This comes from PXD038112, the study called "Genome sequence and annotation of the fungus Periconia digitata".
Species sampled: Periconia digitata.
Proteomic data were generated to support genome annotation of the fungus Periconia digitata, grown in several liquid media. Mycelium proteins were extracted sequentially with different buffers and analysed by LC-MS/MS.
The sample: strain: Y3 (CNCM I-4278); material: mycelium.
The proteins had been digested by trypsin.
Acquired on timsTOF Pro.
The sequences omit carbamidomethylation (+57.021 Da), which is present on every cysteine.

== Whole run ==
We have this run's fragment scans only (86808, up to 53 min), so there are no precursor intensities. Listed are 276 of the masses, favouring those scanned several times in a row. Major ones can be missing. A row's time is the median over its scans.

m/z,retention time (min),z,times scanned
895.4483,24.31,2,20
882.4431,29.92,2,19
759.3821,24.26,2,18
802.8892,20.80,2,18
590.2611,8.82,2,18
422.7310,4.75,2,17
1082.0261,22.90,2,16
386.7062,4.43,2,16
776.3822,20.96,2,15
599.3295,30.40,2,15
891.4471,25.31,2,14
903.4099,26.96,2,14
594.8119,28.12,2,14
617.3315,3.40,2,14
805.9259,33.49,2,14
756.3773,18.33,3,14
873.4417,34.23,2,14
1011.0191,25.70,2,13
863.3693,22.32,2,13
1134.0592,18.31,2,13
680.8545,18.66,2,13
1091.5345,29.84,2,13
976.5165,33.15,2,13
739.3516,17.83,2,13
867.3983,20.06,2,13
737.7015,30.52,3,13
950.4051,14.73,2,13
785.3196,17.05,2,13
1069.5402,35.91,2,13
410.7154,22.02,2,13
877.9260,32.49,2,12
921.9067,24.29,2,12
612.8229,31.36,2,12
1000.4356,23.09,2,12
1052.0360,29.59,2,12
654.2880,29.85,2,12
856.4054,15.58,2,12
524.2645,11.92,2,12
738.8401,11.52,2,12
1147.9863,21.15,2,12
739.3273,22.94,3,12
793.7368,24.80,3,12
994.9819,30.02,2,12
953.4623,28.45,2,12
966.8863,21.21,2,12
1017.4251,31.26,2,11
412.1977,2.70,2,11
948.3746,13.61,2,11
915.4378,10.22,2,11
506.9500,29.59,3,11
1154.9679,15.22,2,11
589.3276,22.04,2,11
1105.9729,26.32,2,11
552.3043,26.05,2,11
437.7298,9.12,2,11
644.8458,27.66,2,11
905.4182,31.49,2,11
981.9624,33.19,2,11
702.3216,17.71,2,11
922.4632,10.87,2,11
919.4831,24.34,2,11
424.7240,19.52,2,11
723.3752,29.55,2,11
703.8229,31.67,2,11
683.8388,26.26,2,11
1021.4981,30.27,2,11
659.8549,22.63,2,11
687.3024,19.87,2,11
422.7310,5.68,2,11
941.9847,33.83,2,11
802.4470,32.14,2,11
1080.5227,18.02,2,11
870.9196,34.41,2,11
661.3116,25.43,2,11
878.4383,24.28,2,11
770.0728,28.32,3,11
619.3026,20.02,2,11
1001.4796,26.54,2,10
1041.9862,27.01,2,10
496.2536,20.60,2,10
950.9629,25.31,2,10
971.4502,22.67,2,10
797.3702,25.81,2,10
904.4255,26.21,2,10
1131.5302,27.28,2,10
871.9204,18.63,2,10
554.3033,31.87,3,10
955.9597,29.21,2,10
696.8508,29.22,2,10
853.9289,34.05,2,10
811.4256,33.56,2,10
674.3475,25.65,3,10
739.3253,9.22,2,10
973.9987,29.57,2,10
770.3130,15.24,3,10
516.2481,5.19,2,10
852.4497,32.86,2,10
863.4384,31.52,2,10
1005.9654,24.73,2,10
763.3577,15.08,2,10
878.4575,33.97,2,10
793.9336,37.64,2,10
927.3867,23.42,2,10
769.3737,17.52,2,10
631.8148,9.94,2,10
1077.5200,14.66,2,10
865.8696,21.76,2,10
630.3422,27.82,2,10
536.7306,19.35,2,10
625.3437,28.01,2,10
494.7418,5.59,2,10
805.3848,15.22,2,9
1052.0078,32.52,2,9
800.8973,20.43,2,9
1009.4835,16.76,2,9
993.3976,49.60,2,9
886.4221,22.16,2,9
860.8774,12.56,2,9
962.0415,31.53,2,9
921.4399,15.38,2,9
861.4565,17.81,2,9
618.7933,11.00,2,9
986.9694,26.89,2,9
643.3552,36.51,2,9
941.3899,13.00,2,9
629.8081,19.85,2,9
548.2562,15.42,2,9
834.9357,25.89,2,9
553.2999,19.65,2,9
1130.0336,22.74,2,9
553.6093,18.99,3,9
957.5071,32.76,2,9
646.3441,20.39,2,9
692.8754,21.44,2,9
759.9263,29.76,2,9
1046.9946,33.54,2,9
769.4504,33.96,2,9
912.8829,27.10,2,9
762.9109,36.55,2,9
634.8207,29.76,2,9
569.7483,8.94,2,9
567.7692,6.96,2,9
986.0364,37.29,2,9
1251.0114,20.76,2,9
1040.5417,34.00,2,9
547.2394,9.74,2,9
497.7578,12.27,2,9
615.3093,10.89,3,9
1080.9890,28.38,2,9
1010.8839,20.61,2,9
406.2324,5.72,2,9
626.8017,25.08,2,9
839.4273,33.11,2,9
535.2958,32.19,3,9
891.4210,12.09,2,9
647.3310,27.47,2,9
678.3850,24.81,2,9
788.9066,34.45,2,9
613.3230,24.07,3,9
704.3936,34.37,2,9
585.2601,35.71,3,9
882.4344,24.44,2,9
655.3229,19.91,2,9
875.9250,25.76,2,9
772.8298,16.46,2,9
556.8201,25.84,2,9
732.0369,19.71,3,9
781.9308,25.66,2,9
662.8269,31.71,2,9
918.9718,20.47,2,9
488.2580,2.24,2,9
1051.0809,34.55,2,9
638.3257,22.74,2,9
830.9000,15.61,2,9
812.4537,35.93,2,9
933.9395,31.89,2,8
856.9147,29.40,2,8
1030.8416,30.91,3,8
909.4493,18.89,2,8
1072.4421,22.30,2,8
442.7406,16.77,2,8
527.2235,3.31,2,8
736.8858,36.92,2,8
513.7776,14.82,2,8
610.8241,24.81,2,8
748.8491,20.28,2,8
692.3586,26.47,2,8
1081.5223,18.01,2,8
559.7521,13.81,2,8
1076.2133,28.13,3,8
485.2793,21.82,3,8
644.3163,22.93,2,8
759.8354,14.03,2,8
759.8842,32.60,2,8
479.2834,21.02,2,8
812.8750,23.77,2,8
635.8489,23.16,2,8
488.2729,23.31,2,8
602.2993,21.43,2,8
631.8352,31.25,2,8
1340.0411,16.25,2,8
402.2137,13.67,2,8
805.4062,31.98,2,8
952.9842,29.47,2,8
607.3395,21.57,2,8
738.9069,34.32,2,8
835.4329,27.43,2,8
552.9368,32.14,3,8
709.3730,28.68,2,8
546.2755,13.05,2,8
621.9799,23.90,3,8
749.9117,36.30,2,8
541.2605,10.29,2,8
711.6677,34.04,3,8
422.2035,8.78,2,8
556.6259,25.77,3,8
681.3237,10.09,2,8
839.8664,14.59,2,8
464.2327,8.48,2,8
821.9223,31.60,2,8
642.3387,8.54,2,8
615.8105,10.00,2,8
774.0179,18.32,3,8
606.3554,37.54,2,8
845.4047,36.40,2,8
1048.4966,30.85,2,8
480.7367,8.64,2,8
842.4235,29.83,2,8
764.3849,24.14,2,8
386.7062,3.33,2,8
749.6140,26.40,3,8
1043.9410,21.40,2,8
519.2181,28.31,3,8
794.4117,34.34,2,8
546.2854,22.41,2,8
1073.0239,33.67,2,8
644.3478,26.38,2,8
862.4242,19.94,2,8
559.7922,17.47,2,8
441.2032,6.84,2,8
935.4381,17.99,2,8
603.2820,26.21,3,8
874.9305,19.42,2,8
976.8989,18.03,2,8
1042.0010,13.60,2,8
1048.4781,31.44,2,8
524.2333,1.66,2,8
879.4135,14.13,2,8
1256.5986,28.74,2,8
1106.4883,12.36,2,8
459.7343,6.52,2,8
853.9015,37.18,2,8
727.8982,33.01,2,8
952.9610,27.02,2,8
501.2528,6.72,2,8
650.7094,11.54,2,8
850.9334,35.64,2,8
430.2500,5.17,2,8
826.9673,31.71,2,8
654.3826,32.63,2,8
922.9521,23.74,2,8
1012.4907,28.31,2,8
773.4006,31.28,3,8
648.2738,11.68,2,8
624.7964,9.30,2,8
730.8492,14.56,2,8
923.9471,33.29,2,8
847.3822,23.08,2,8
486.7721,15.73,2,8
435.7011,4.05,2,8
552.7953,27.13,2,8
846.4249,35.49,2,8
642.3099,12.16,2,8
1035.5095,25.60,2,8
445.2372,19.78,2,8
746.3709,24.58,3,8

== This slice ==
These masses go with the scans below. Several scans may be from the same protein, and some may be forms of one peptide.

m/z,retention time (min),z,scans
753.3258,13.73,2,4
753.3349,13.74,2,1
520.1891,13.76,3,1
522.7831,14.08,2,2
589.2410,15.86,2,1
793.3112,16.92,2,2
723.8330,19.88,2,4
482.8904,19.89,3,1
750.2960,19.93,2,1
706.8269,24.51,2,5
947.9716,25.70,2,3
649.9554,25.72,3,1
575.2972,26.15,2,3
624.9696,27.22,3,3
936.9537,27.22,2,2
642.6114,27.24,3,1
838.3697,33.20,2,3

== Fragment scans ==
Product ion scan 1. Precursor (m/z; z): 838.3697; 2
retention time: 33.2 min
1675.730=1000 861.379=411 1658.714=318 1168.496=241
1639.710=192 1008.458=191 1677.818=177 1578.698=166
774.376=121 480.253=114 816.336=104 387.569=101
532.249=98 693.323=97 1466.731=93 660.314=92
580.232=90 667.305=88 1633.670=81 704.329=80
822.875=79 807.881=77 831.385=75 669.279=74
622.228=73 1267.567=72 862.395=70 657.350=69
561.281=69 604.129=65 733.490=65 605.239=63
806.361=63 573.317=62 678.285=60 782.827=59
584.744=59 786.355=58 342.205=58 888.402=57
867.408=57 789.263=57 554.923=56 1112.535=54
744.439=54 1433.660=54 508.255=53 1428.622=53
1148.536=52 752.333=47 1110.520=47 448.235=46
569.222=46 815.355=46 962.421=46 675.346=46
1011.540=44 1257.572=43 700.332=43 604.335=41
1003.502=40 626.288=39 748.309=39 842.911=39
Fragment matches: 448.235: y4 | 660.314: y6 +PD | 774.376: y7 +N | 861.379: y8 +S | 1008.458: y9 +F | 1168.496: y10 +C | 584.744: y10++ | 1267.567: y11 +V | 508.255: b5 | 815.355: b7 +CF | 1675.730: precursor
Putative peptide: GFGFVCFSNPDEATK (prob. 0.99)
Protein: Polyadenylate-binding protein (PDIGIT_LOCUS3702, A0A9W4U8A2)

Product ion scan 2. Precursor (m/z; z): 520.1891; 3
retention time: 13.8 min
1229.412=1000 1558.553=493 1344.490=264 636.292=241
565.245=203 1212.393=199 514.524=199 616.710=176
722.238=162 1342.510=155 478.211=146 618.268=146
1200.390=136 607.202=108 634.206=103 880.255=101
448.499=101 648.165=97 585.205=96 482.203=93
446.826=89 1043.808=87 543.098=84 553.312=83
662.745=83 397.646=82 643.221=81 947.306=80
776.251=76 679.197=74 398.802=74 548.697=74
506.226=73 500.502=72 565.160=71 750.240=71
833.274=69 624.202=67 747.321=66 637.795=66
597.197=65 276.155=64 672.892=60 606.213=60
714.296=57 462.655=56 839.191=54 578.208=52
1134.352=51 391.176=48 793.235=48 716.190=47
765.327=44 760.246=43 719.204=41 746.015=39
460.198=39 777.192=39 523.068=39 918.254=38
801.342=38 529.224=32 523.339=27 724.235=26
Fragment matches: 276.155: y2 +EK | 391.176: y3 +D | 478.211: y4 +S | 565.245: y5 +S | 636.292: y6 +A | 765.327: y7 +E | 1229.412: y12 | 1342.510: y13 +L | 460.198: y4-H2O | 618.268: y6-H2O | 747.321: y7-H2O | 1212.393: y12-NH3 | 606.213: y12-H2O++ | 662.745: y13-H2O++ | 776.251: b8-H2O | 514.524: precursor-NH3+++
Putative peptide: DTLPADGAEASSDEK with an iron(III) ion in place of three protons (+52.911 Da); the site is not settled (prob. 0.90)
Protein: Polyadenylate-binding protein (PDIGIT_LOCUS3702, A0A9W4U8A2)

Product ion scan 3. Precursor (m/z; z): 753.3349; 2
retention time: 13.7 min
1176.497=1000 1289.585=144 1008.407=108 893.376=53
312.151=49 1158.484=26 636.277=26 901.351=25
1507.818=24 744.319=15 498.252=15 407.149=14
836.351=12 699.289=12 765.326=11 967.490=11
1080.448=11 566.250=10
Compared with scan 2, this peptide measures about 52.89 Da lighter. Recurring here: scan 2's y6 and y7. Shifted by that mass: that scan's y12 to 1176.497.
Fragment matches: 636.277: y6 | 765.326: y7 +E | 836.351: y8 +A | 893.376: y9 +G | 1008.407: y10 +D | 1176.497: y12 +PA | 1289.585: y13 +L | 498.252: b5 | 1158.484: y12-H2O | 312.151: b3-H2O | 744.319: precursor-H2O++
Putative peptide: DTLPADGAEASSDEK (prob. 0.99)
Protein: Polyadenylate-binding protein (PDIGIT_LOCUS3702, A0A9W4U8A2)

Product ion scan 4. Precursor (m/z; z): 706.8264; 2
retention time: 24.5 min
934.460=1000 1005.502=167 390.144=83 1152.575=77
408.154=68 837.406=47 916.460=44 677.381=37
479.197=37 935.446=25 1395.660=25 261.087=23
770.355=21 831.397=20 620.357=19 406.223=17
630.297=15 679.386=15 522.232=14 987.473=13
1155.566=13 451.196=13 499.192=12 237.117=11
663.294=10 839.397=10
Fragment matches: 406.223: y4 | 620.357: y6 +TI | 677.381: y7 +G | 837.406: y8 +C | 934.460: y9 +P | 1005.502: y10 +A | 1152.575: y11 +F | 261.087: b2 +EM | 408.154: b3 +F | 479.197: b4 +A | 916.460: y9-H2O | 987.473: y10-H2O | 390.144: b3-H2O | 451.196: a4
Putative peptide: EMFAPCGTITSAK (prob. 0.99)
Protein: Polyadenylate-binding protein (PDIGIT_LOCUS3702, A0A9W4U8A2)

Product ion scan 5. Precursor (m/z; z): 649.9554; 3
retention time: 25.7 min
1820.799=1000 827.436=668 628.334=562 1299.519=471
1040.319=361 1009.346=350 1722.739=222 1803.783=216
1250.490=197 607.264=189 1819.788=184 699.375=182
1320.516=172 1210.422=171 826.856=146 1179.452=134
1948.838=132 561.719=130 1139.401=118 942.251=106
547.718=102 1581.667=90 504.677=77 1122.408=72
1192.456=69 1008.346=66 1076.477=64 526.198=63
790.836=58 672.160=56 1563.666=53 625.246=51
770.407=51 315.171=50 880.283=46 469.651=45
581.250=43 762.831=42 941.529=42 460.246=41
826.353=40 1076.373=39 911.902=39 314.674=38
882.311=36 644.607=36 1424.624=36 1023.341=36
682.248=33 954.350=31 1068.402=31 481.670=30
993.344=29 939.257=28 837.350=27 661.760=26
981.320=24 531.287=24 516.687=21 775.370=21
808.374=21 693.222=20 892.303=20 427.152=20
Fragment matches: 460.246: y4 | 531.287: y5 +A | 628.334: y6 +P | 314.674: y6++ | 699.375: y7 +A | 770.407: y8 +A | 827.436: y9 +G | 790.836: y16++ | 826.353: y17++ +A | 1722.739: y18 +A | 1819.788: y19 +P | 607.264: y19+++ | 1008.346: b11 | 1320.516: b15
Putative peptide: GAPAAGVDMNALGAAPAGQQK, carrying an iron(III) ion in place of three protons (+52.911 Da) at an undetermined site (prob. 0.90)
Protein: Polyadenylate-binding protein (PDIGIT_LOCUS3702, A0A9W4U8A2)

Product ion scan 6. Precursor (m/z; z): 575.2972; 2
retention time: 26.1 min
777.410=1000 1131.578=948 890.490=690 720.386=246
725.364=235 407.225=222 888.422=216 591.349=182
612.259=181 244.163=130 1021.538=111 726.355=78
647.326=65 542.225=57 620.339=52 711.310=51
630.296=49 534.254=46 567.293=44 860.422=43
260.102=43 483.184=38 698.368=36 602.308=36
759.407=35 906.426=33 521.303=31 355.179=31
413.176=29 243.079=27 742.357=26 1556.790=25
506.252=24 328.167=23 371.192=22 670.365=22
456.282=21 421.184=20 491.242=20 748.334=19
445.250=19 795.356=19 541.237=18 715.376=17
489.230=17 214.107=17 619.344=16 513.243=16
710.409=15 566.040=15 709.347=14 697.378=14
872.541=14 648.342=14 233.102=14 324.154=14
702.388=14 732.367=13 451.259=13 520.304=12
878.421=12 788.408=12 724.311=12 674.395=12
Fragment matches: 244.163: y2 +PK | 407.225: y3 +Y | 520.304: y4 +L | 591.349: y5 +A | 720.386: y6 +E | 777.410: y7 +G | 890.490: y8 +L | 1021.538: y9 +M | 260.102: b2 +QM | 630.296: b6 | 906.426: b8 +LY | 702.388: y6-H2O | 759.407: y7-H2O | 243.079: b2-NH3 | 355.179: b3-H2O | 413.176: b4-NH3 | 541.237: b5-H2O | 542.225: b5-NH3 | 725.364: b7-H2O | 726.355: b7-NH3 | 888.422: b8-H2O | 371.192: int LGEA
Putative peptide: QMLGEALYPK (prob. 0.99)
Protein: Polyadenylate-binding protein (PDIGIT_LOCUS3702, A0A9W4U8A2)

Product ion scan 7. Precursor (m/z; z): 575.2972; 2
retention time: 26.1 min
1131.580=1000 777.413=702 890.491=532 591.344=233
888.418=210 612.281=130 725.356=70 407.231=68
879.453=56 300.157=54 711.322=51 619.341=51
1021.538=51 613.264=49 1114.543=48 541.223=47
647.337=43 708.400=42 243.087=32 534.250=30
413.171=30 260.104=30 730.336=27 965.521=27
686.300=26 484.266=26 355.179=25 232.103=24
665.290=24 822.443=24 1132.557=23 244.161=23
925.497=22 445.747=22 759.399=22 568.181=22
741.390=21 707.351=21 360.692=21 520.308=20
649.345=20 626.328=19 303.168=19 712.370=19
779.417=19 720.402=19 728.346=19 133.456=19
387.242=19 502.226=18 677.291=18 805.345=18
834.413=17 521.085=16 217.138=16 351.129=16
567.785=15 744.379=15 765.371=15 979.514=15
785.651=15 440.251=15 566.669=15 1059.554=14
Same precursor as scan 6 and at about the same time. Recurring here: that scan's y2, y3, y4, y5, y6, y7, y8 and y9.
Fragment matches: 244.161: y2 +PK | 407.231: y3 +Y | 520.308: y4 +L | 591.344: y5 +A | 720.402: y6 +E | 360.692: y6++ | 777.413: y7 +G | 890.491: y8 +L | 445.747: y8++ | 1021.538: y9 +M | 260.104: b2 +QM | 759.399: y7-H2O | 355.179: b3-H2O | 612.281: b6-H2O | 613.264: b6-NH3 | 725.356: b7-H2O | 888.418: b8-H2O
Putative peptide: QMLGEALYPK (prob. 0.99)
Protein: Polyadenylate-binding protein (PDIGIT_LOCUS3702, A0A9W4U8A2)

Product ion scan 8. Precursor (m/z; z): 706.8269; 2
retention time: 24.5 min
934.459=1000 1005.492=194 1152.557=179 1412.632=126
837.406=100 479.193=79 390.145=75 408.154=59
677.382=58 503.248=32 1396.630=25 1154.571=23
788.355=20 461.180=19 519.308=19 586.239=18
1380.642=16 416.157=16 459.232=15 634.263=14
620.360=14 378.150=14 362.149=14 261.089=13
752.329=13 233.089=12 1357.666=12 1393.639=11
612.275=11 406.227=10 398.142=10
Same precursor as scan 4 and at about the same time. Shared peaks include that scan's b4, y4, y6, y7, y8, y9, y10 and y11.
Fragment matches: 406.227: y4 | 519.308: y5 +I | 620.360: y6 +T | 677.382: y7 +G | 837.406: y8 +C | 934.459: y9 +P | 1005.492: y10 +A | 503.248: y10++ | 1152.557: y11 +F | 261.089: b2 +EM | 408.154: b3 +F | 479.193: b4 +A | 390.145: b3-H2O | 461.180: b4-H2O | 233.089: a2 | 416.157: int PCGT
Putative peptide: EMFAPCGTITSAK (prob. 0.99)
Protein: Polyadenylate-binding protein (PDIGIT_LOCUS3702, A0A9W4U8A2)

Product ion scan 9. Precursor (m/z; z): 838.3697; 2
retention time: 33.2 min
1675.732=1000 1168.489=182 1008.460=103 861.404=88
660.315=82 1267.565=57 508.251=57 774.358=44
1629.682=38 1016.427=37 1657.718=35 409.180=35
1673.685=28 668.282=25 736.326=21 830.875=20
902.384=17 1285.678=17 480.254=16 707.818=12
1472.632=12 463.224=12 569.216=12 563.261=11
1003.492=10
Same precursor as scan 1 and at about the same time. Shared peaks include that scan's b5, y6, y7, y9, y10 and y11.
Fragment matches: 563.261: y5 | 660.315: y6 +P | 774.358: y7 +N | 861.404: y8 +S | 1008.460: y9 +F | 1168.489: y10 +C | 1267.565: y11 +V | 707.818: y12++ +F | 736.326: y13++ +G | 409.180: b4 | 508.251: b5 +V | 668.282: b6 +C | 902.384: b8 +FS | 1016.427: b9 +N | 1675.732: precursor
Putative peptide: GFGFVCFSNPDEATK (prob. 0.99)
Protein: Polyadenylate-binding protein (PDIGIT_LOCUS3702, A0A9W4U8A2)

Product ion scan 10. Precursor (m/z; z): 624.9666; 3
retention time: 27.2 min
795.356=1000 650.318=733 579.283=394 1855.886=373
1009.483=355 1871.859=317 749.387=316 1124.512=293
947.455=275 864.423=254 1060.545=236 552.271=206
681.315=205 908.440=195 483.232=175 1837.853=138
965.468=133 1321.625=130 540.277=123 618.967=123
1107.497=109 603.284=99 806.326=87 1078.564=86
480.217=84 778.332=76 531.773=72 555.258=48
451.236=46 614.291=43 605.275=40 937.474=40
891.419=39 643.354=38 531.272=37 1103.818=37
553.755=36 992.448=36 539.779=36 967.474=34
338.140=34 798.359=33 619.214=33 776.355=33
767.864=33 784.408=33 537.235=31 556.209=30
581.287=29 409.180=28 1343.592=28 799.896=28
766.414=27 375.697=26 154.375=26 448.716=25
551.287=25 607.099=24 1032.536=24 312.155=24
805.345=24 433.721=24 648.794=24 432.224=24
Fragment matches: 552.271: y4 | 681.315: y5 +E | 795.356: y6 +N | 908.440: y7 +L | 1009.483: y8 +T | 1124.512: y9 +D | 338.140: b3 +HEA | 409.180: b4 +A | 480.217: b5 +A | 579.283: b6 +V | 650.318: b7 +A | 749.387: b8 +V | 864.423: b9 +D | 965.468: b10 +T | 483.232: b10++ | 539.779: b11++ +L | 1321.625: b13 +NE | 776.355: b15++ +TE | 778.332: y6-NH3 | 891.419: y7-NH3 | 992.448: y8-NH3 | 1107.497: y9-NH3 | 553.755: y9-H2O++ | 603.284: y10-H2O++ | 947.455: b10-H2O | 1060.545: b11-H2O | 551.287: a6 | 618.967: precursor-H2O+++
Putative peptide: HEAAAVAVDTLNETEFR (prob. 0.99)
Protein: Polyadenylate-binding protein (PDIGIT_LOCUS3702, A0A9W4U8A2)

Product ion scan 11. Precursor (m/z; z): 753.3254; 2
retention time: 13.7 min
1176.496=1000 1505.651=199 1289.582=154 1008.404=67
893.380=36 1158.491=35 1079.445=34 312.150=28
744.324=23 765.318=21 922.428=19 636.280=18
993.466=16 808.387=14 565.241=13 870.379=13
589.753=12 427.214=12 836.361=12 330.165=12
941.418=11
Same precursor as scan 3 and at about the same time. The peaks in common include that scan's y6, y7, y8, y9, y10, y12 and y13.
Fragment matches: 565.241: y5 | 636.280: y6 +A | 765.318: y7 +E | 836.361: y8 +A | 893.380: y9 +G | 1008.404: y10 +D | 1079.445: y11 +A | 1176.496: y12 +P | 1289.582: y13 +L | 330.165: b3 +DTL | 427.214: b4 +P | 870.379: b9 | 941.418: b10 +A | 1158.491: y12-H2O | 312.150: b3-H2O | 744.324: precursor-H2O++ | 1505.651: precursor
Putative peptide: DTLPADGAEASSDEK (prob. 0.99)
Protein: Polyadenylate-binding protein (PDIGIT_LOCUS3702, A0A9W4U8A2)

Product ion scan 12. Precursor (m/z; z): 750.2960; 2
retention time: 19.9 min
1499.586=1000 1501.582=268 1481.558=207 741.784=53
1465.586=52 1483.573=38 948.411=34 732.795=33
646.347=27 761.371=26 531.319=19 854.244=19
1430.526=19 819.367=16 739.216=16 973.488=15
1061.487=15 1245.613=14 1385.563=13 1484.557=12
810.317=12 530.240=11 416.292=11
Fragment matches: 416.292: y3 +KLR | 531.319: y4 +D | 646.347: y5 +D | 761.371: y6 +D | 1385.563: y11 | 739.216: b6 | 854.244: b7 +D | 741.784: precursor-NH3++
Putative peptide: NLDDDIDDDKLR plus an iron(III) ion in place of three protons (+52.911 Da), site not determined (prob. 0.40)
Protein: Polyadenylate-binding protein (PDIGIT_LOCUS3702, A0A9W4U8A2), if the peptide is right

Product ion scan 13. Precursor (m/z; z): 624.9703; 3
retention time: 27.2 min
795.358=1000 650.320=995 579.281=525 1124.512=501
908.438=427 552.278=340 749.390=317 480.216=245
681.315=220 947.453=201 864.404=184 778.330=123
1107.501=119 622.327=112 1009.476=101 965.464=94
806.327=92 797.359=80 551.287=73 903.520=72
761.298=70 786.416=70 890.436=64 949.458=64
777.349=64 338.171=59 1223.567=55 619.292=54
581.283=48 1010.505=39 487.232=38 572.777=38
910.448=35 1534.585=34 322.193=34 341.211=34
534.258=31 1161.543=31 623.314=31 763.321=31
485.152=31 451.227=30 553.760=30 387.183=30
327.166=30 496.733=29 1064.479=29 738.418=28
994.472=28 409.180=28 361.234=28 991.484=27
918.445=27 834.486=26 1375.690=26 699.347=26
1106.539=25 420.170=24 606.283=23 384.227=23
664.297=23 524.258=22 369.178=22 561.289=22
Same precursor as scan 10 and at about the same time. Shared peaks include scan 10's b9, b10, y4, y5, y6, y7, y8 and y9.
Fragment matches: 451.227: y3 +EFR | 552.278: y4 +T | 681.315: y5 +E | 795.358: y6 +N | 908.438: y7 +L | 1009.476: y8 +T | 1124.512: y9 +D | 1223.567: y10 +V | 409.180: b4 | 480.216: b5 +A | 579.281: b6 +V | 650.320: b7 +A | 749.390: b8 +V | 864.404: b9 +D | 965.464: b10 +T | 534.258: y4-H2O | 664.297: y5-NH3 | 777.349: y6-H2O | 778.330: y6-NH3 | 890.436: y7-H2O | 991.484: y8-H2O | 496.733: y8-NH3++ | 1107.501: y9-NH3 | 553.760: y9-H2O++ | 1375.690: y12-H2O | 947.453: b10-H2O | 551.287: a6 | 622.327: a7 | 619.292: precursor-NH3+++ | 387.183: int AVDT
Putative peptide: HEAAAVAVDTLNETEFR (prob. 0.99)
Protein: Polyadenylate-binding protein (PDIGIT_LOCUS3702, A0A9W4U8A2)

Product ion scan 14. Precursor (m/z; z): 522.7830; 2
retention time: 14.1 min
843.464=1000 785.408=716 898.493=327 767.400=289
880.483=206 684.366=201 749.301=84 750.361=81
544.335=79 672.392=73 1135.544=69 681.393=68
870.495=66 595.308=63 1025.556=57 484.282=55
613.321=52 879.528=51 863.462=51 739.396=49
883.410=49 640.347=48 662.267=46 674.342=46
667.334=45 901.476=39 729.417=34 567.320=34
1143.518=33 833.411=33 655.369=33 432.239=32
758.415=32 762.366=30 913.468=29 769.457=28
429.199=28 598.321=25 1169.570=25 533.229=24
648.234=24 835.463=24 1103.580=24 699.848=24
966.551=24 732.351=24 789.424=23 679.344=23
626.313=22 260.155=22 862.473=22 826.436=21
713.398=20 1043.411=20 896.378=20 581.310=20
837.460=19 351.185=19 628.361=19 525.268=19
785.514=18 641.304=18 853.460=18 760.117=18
Fragment matches: 260.155: y2 +IQ | 432.239: y4 +AT | 484.282: b4 | 613.321: b5 +E | 684.366: b6 +A | 785.408: b7 +T | 898.493: b8 +I | 595.308: b5-H2O | 667.334: b6-NH3 | 767.400: b7-H2O | 880.483: b8-H2O | 870.495: a8
Putative peptide: KNQLEATIQ (prob. 0.98)
Protein: Polyadenylate-binding protein (PDIGIT_LOCUS3702, A0A9W4U8A2)

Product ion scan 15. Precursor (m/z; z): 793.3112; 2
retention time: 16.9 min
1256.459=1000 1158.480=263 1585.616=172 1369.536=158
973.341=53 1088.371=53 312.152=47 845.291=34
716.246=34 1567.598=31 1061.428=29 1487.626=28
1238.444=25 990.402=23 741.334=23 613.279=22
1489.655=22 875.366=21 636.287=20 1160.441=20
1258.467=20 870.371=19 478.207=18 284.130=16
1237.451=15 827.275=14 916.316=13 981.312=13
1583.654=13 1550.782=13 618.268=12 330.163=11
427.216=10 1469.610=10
Compared with scan 3, the neutral mass is about 79.95 Da heavier. Moved by the same mass: scan 3's y6 to 716.246, y7 to 845.291, y8 to 916.316, y9 to 973.341, y10 to 1088.371.
Fragment matches: 478.207: y4 | 716.246: y6 +AS(ph) | 845.291: y7 +E | 916.316: y8 +A | 973.341: y9 +G | 1088.371: y10 +D | 1256.459: y12 +PA | 1369.536: y13 +L | 330.163: b3 +DTL | 427.216: b4 +P | 613.279: b6 +AD | 741.334: b8 +GA | 870.371: b9 +E | 618.268: y6-H3PO4 | 827.275: y7-H2O | 875.366: y9-H3PO4 | 990.402: y10-H3PO4 | 1061.428: y11-H3PO4 | 1158.480: y12-H3PO4 | 1238.444: y12-H2O | 636.287: y13-H3PO4++ | 312.152: b3-H2O | 1585.616: precursor
Putative peptide: DTLPADGAEAS(ph)SDEK (prob. 0.80); DTLPADGAEASS(ph)DEK (prob. 0.15)
The doubt is over which residue is modified.
Protein: Polyadenylate-binding protein (PDIGIT_LOCUS3702, A0A9W4U8A2)

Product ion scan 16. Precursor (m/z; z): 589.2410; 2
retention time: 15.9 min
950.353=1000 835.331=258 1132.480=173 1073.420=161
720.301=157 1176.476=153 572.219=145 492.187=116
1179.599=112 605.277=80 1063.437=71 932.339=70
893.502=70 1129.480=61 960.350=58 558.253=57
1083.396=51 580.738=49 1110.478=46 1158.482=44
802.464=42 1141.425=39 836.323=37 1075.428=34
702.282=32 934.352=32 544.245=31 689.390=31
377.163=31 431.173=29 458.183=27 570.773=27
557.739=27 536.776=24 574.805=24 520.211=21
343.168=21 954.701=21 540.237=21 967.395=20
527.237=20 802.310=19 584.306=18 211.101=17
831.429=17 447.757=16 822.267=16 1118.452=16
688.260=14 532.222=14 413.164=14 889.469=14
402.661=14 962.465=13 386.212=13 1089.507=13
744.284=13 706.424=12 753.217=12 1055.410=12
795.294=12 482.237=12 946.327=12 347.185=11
Fragment matches: 377.163: y3 +DDK | 492.187: y4 +D | 605.277: y5 +I | 720.301: y6 +D | 835.331: y7 +D | 950.353: y8 +D | 1063.437: y9 +L | 532.222: y9++ | 343.168: b3 +NLD | 458.183: b4 +D | 702.282: y6-H2O | 932.339: y8-H2O | 580.738: precursor-NH3++
Putative peptide: NLDDDIDDDK (prob. 0.99)
Protein: Polyadenylate-binding protein (PDIGIT_LOCUS3702, A0A9W4U8A2)

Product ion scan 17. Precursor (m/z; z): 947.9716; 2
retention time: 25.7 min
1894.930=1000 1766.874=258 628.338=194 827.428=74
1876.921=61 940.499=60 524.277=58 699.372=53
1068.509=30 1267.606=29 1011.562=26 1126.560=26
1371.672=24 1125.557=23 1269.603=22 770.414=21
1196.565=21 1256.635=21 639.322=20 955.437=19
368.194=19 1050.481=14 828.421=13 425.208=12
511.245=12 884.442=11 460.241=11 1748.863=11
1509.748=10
Relative to scan 5, this peptide measures about 52.92 Da lighter. Shared peaks include scan 5's y6, y7, y8 and y9. Shifted by that mass: scan 5's b11 to 955.437, b15 to 1267.606, y19 to 1766.874.
Fragment matches: 628.338: y6 | 699.372: y7 +A | 770.414: y8 +A | 827.428: y9 +G | 1011.562: y11 +AL | 1256.635: y13 +MN | 1371.672: y14 +D | 1766.874: y19 | 368.194: b5 | 425.208: b6 +G | 524.277: b7 +V | 639.322: b8 +D | 955.437: b11 +MNA | 1068.509: b12 +L | 1125.557: b13 +G | 1196.565: b14 +A | 1267.606: b15 +A | 1748.863: b20 | 1509.748: y16-H2O | 1894.930: precursor | 511.245: int PAAGVD | 1126.560: b13 isotope
Putative peptide: GAPAAGVDMNALGAAPAGQQK (prob. 0.99)
Protein: Polyadenylate-binding protein (PDIGIT_LOCUS3702, A0A9W4U8A2)

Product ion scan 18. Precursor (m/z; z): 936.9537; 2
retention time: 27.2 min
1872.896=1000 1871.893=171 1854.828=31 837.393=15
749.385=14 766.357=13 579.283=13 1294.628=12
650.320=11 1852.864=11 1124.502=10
The same neutral mass as scan 13, at another charge and at about the same time. Recurring here: that scan's b6, b7, b8 and y9.
Fragment matches: 1124.502: y9 | 1294.628: y11 +AV | 579.283: b6 | 650.320: b7 +A | 749.385: b8 +V | 1872.896: precursor
Putative peptide: HEAAAVAVDTLNETEFR (prob. 0.60)
Protein: Polyadenylate-binding protein (PDIGIT_LOCUS3702, A0A9W4U8A2), if the peptide is right

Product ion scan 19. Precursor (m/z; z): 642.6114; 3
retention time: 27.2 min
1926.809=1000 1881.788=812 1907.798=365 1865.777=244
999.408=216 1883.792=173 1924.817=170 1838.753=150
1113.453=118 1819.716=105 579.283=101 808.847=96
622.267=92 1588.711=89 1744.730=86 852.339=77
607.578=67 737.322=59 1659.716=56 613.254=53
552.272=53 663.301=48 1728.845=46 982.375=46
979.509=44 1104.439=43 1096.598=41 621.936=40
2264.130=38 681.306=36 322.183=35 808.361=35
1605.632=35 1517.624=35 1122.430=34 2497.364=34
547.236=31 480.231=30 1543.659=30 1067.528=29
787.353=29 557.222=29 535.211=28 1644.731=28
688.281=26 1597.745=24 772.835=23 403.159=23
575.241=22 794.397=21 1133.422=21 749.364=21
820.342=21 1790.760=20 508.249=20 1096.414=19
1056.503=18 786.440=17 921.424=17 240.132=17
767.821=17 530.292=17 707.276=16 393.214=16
Fragment matches: 322.183: y2 +FR | 552.272: y4 +TE | 1517.624: y13 | 1659.716: y15 +AA | 579.283: b6
Putative peptide: HEAAAVAVDTLNETEFR with an iron(III) ion in place of three protons (+52.911 Da) (unlocalised) (prob. 0.30)
Protein: Polyadenylate-binding protein (PDIGIT_LOCUS3702, A0A9W4U8A2), if the peptide is right

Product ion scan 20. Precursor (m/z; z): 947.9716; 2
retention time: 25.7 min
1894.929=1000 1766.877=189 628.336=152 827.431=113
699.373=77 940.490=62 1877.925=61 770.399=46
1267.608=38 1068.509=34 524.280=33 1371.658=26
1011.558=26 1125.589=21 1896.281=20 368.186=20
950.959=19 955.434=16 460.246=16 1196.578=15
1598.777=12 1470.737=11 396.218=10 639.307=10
Same precursor as scan 17 and at about the same time. The peaks in common include that scan's b15, y6, y7, y8, y9, y11, y14 and y19.
Fragment matches: 460.246: y4 | 628.336: y6 +PA | 699.373: y7 +A | 770.399: y8 +A | 827.431: y9 +G | 1011.558: y11 +AL | 1125.589: y12 +N | 1371.658: y14 +DM | 1470.737: y15 +V | 1598.777: y17 +AG | 1766.877: y19 +PA | 368.186: b5 | 524.280: b7 +GV | 639.307: b8 +D | 955.434: b11 +MNA | 1068.509: b12 +L | 1196.578: b14 +GA | 1267.608: b15 +A | 1894.929: precursor
Putative peptide: GAPAAGVDMNALGAAPAGQQK (prob. 0.99)
Protein: Polyadenylate-binding protein (PDIGIT_LOCUS3702, A0A9W4U8A2)

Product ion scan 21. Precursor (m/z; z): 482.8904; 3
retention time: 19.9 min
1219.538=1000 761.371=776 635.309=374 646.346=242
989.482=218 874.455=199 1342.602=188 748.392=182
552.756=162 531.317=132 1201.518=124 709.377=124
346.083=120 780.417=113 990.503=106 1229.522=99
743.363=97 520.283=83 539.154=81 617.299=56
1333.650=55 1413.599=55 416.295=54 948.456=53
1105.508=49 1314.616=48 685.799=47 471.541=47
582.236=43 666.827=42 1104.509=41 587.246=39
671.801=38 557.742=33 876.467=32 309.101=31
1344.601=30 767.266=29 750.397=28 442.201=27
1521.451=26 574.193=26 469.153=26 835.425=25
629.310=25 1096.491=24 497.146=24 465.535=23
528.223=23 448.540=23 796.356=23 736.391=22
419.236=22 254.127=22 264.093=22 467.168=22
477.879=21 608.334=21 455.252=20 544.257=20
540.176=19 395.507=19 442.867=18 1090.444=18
Relative to scan 16, the neutral mass is about 269.18 Da heavier. Shifted by that mass: that scan's y3 to 646.346 (y5 here), y4 to 761.371 (y6 here), y5 to 874.455 (y7 here), y6 to 989.482 (y8 here), y7 to 1104.509 (y9 here).
Fragment matches: 416.295: y3 +KLR | 531.317: y4 +D | 646.346: y5 +D | 761.371: y6 +D | 874.455: y7 +I | 989.482: y8 +D | 1104.509: y9 +D | 552.756: y9++ | 1219.538: y10 +D | 743.363: y6-H2O | 1201.518: y10-H2O | 1314.616: y11-H2O | 346.083: int DDD | 1105.508: y9 isotope
Putative peptide: NLDDDIDDDKLR (prob. 0.99)
Protein: Polyadenylate-binding protein (PDIGIT_LOCUS3702, A0A9W4U8A2)

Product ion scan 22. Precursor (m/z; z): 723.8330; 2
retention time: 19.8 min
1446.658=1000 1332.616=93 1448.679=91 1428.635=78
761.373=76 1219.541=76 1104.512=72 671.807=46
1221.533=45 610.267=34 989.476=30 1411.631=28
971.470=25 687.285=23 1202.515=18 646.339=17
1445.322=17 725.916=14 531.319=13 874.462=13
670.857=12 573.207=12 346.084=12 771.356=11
The same neutral mass as scan 21, in a different charge state and at about the same time. The peaks in common include scan 21's y4, y5, y6, y7, y8, y9 and y10.
Fragment matches: 531.319: y4 | 646.339: y5 +D | 761.373: y6 +D | 874.462: y7 +I | 989.476: y8 +D | 1104.512: y9 +D | 1219.541: y10 +D | 610.267: y10++ | 1332.616: y11 +L | 573.207: b5 | 971.470: y8-H2O | 1202.515: y10-NH3 | 1446.658: precursor | 346.084: int DDD
Putative peptide: NLDDDIDDDKLR (prob. 0.99)
Protein: Polyadenylate-binding protein (PDIGIT_LOCUS3702, A0A9W4U8A2)

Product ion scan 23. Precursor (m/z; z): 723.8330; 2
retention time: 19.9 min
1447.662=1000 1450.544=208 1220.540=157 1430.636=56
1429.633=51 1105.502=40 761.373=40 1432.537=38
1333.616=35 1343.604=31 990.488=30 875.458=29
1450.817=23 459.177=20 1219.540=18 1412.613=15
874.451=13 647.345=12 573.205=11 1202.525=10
Same precursor as scan 22 and at about the same time. Recurring here: that scan's b5, y6, y7 and y10.
Fragment matches: 761.373: y6 | 874.451: y7 +I | 1219.540: y10 +DDD | 573.205: b5 | 1202.525: y10-NH3
Putative peptide: NLDDDIDDDKLR (prob. 0.90)
Protein: Polyadenylate-binding protein (PDIGIT_LOCUS3702, A0A9W4U8A2)

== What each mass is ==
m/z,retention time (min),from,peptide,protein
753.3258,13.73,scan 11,DTLPADGAEASSDEK,Polyadenylate-binding protein (A0A9W4U8A2)
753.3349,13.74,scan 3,DTLPADGAEASSDEK,Polyadenylate-binding protein (A0A9W4U8A2)
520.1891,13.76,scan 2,"DTLPADGAEASSDEK, carrying an iron(III) ion in place of three protons (+52.911 Da) at an undetermined site",Polyadenylate-binding protein (A0A9W4U8A2)
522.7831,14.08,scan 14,KNQLEATIQ,Polyadenylate-binding protein (A0A9W4U8A2)
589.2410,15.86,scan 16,NLDDDIDDDK,Polyadenylate-binding protein (A0A9W4U8A2)
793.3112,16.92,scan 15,DTLPADGAEAS(ph)SDEK (site uncertain),Polyadenylate-binding protein (A0A9W4U8A2)
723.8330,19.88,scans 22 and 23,NLDDDIDDDKLR,Polyadenylate-binding protein (A0A9W4U8A2)
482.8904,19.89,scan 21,NLDDDIDDDKLR,Polyadenylate-binding protein (A0A9W4U8A2)
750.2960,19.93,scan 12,"NLDDDIDDDKLR, carrying an iron(III) ion in place of three protons (+52.911 Da) at an undetermined site (only a guess)","Polyadenylate-binding protein (A0A9W4U8A2), if the peptide is right"
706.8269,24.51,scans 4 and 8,EMFAPCGTITSAK,Polyadenylate-binding protein (A0A9W4U8A2)
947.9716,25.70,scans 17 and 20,GAPAAGVDMNALGAAPAGQQK,Polyadenylate-binding protein (A0A9W4U8A2)
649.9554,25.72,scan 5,GAPAAGVDMNALGAAPAGQQK with an iron(III) ion in place of three protons (+52.911 Da) (unlocalised),Polyadenylate-binding protein (A0A9W4U8A2)
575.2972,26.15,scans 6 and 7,QMLGEALYPK,Polyadenylate-binding protein (A0A9W4U8A2)
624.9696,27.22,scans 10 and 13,HEAAAVAVDTLNETEFR,Polyadenylate-binding protein (A0A9W4U8A2)
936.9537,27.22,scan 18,HEAAAVAVDTLNETEFR (uncertain),"Polyadenylate-binding protein (A0A9W4U8A2), if the peptide is right"
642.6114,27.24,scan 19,"HEAAAVAVDTLNETEFR plus an iron(III) ion in place of three protons (+52.911 Da), site not determined (only a guess)","Polyadenylate-binding protein (A0A9W4U8A2), if the peptide is right"
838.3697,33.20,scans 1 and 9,GFGFVCFSNPDEATK,Polyadenylate-binding protein (A0A9W4U8A2)

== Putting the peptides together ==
- Scans 1, 2, 3, 4, 5, 6, 7, 8, 9, 10, 11, 13, 14, 15, 16, 17, 20, 21, 22 and 23: 9 peptides of Polyadenylate-binding protein (PDIGIT_LOCUS3702, A0A9W4U8A2). These scans cover residues 281-297, 340-364, 368-382, 431-445, 472-480 and 649-679 of its 749 residues. Scans 12, 18 and 19 may belong here too.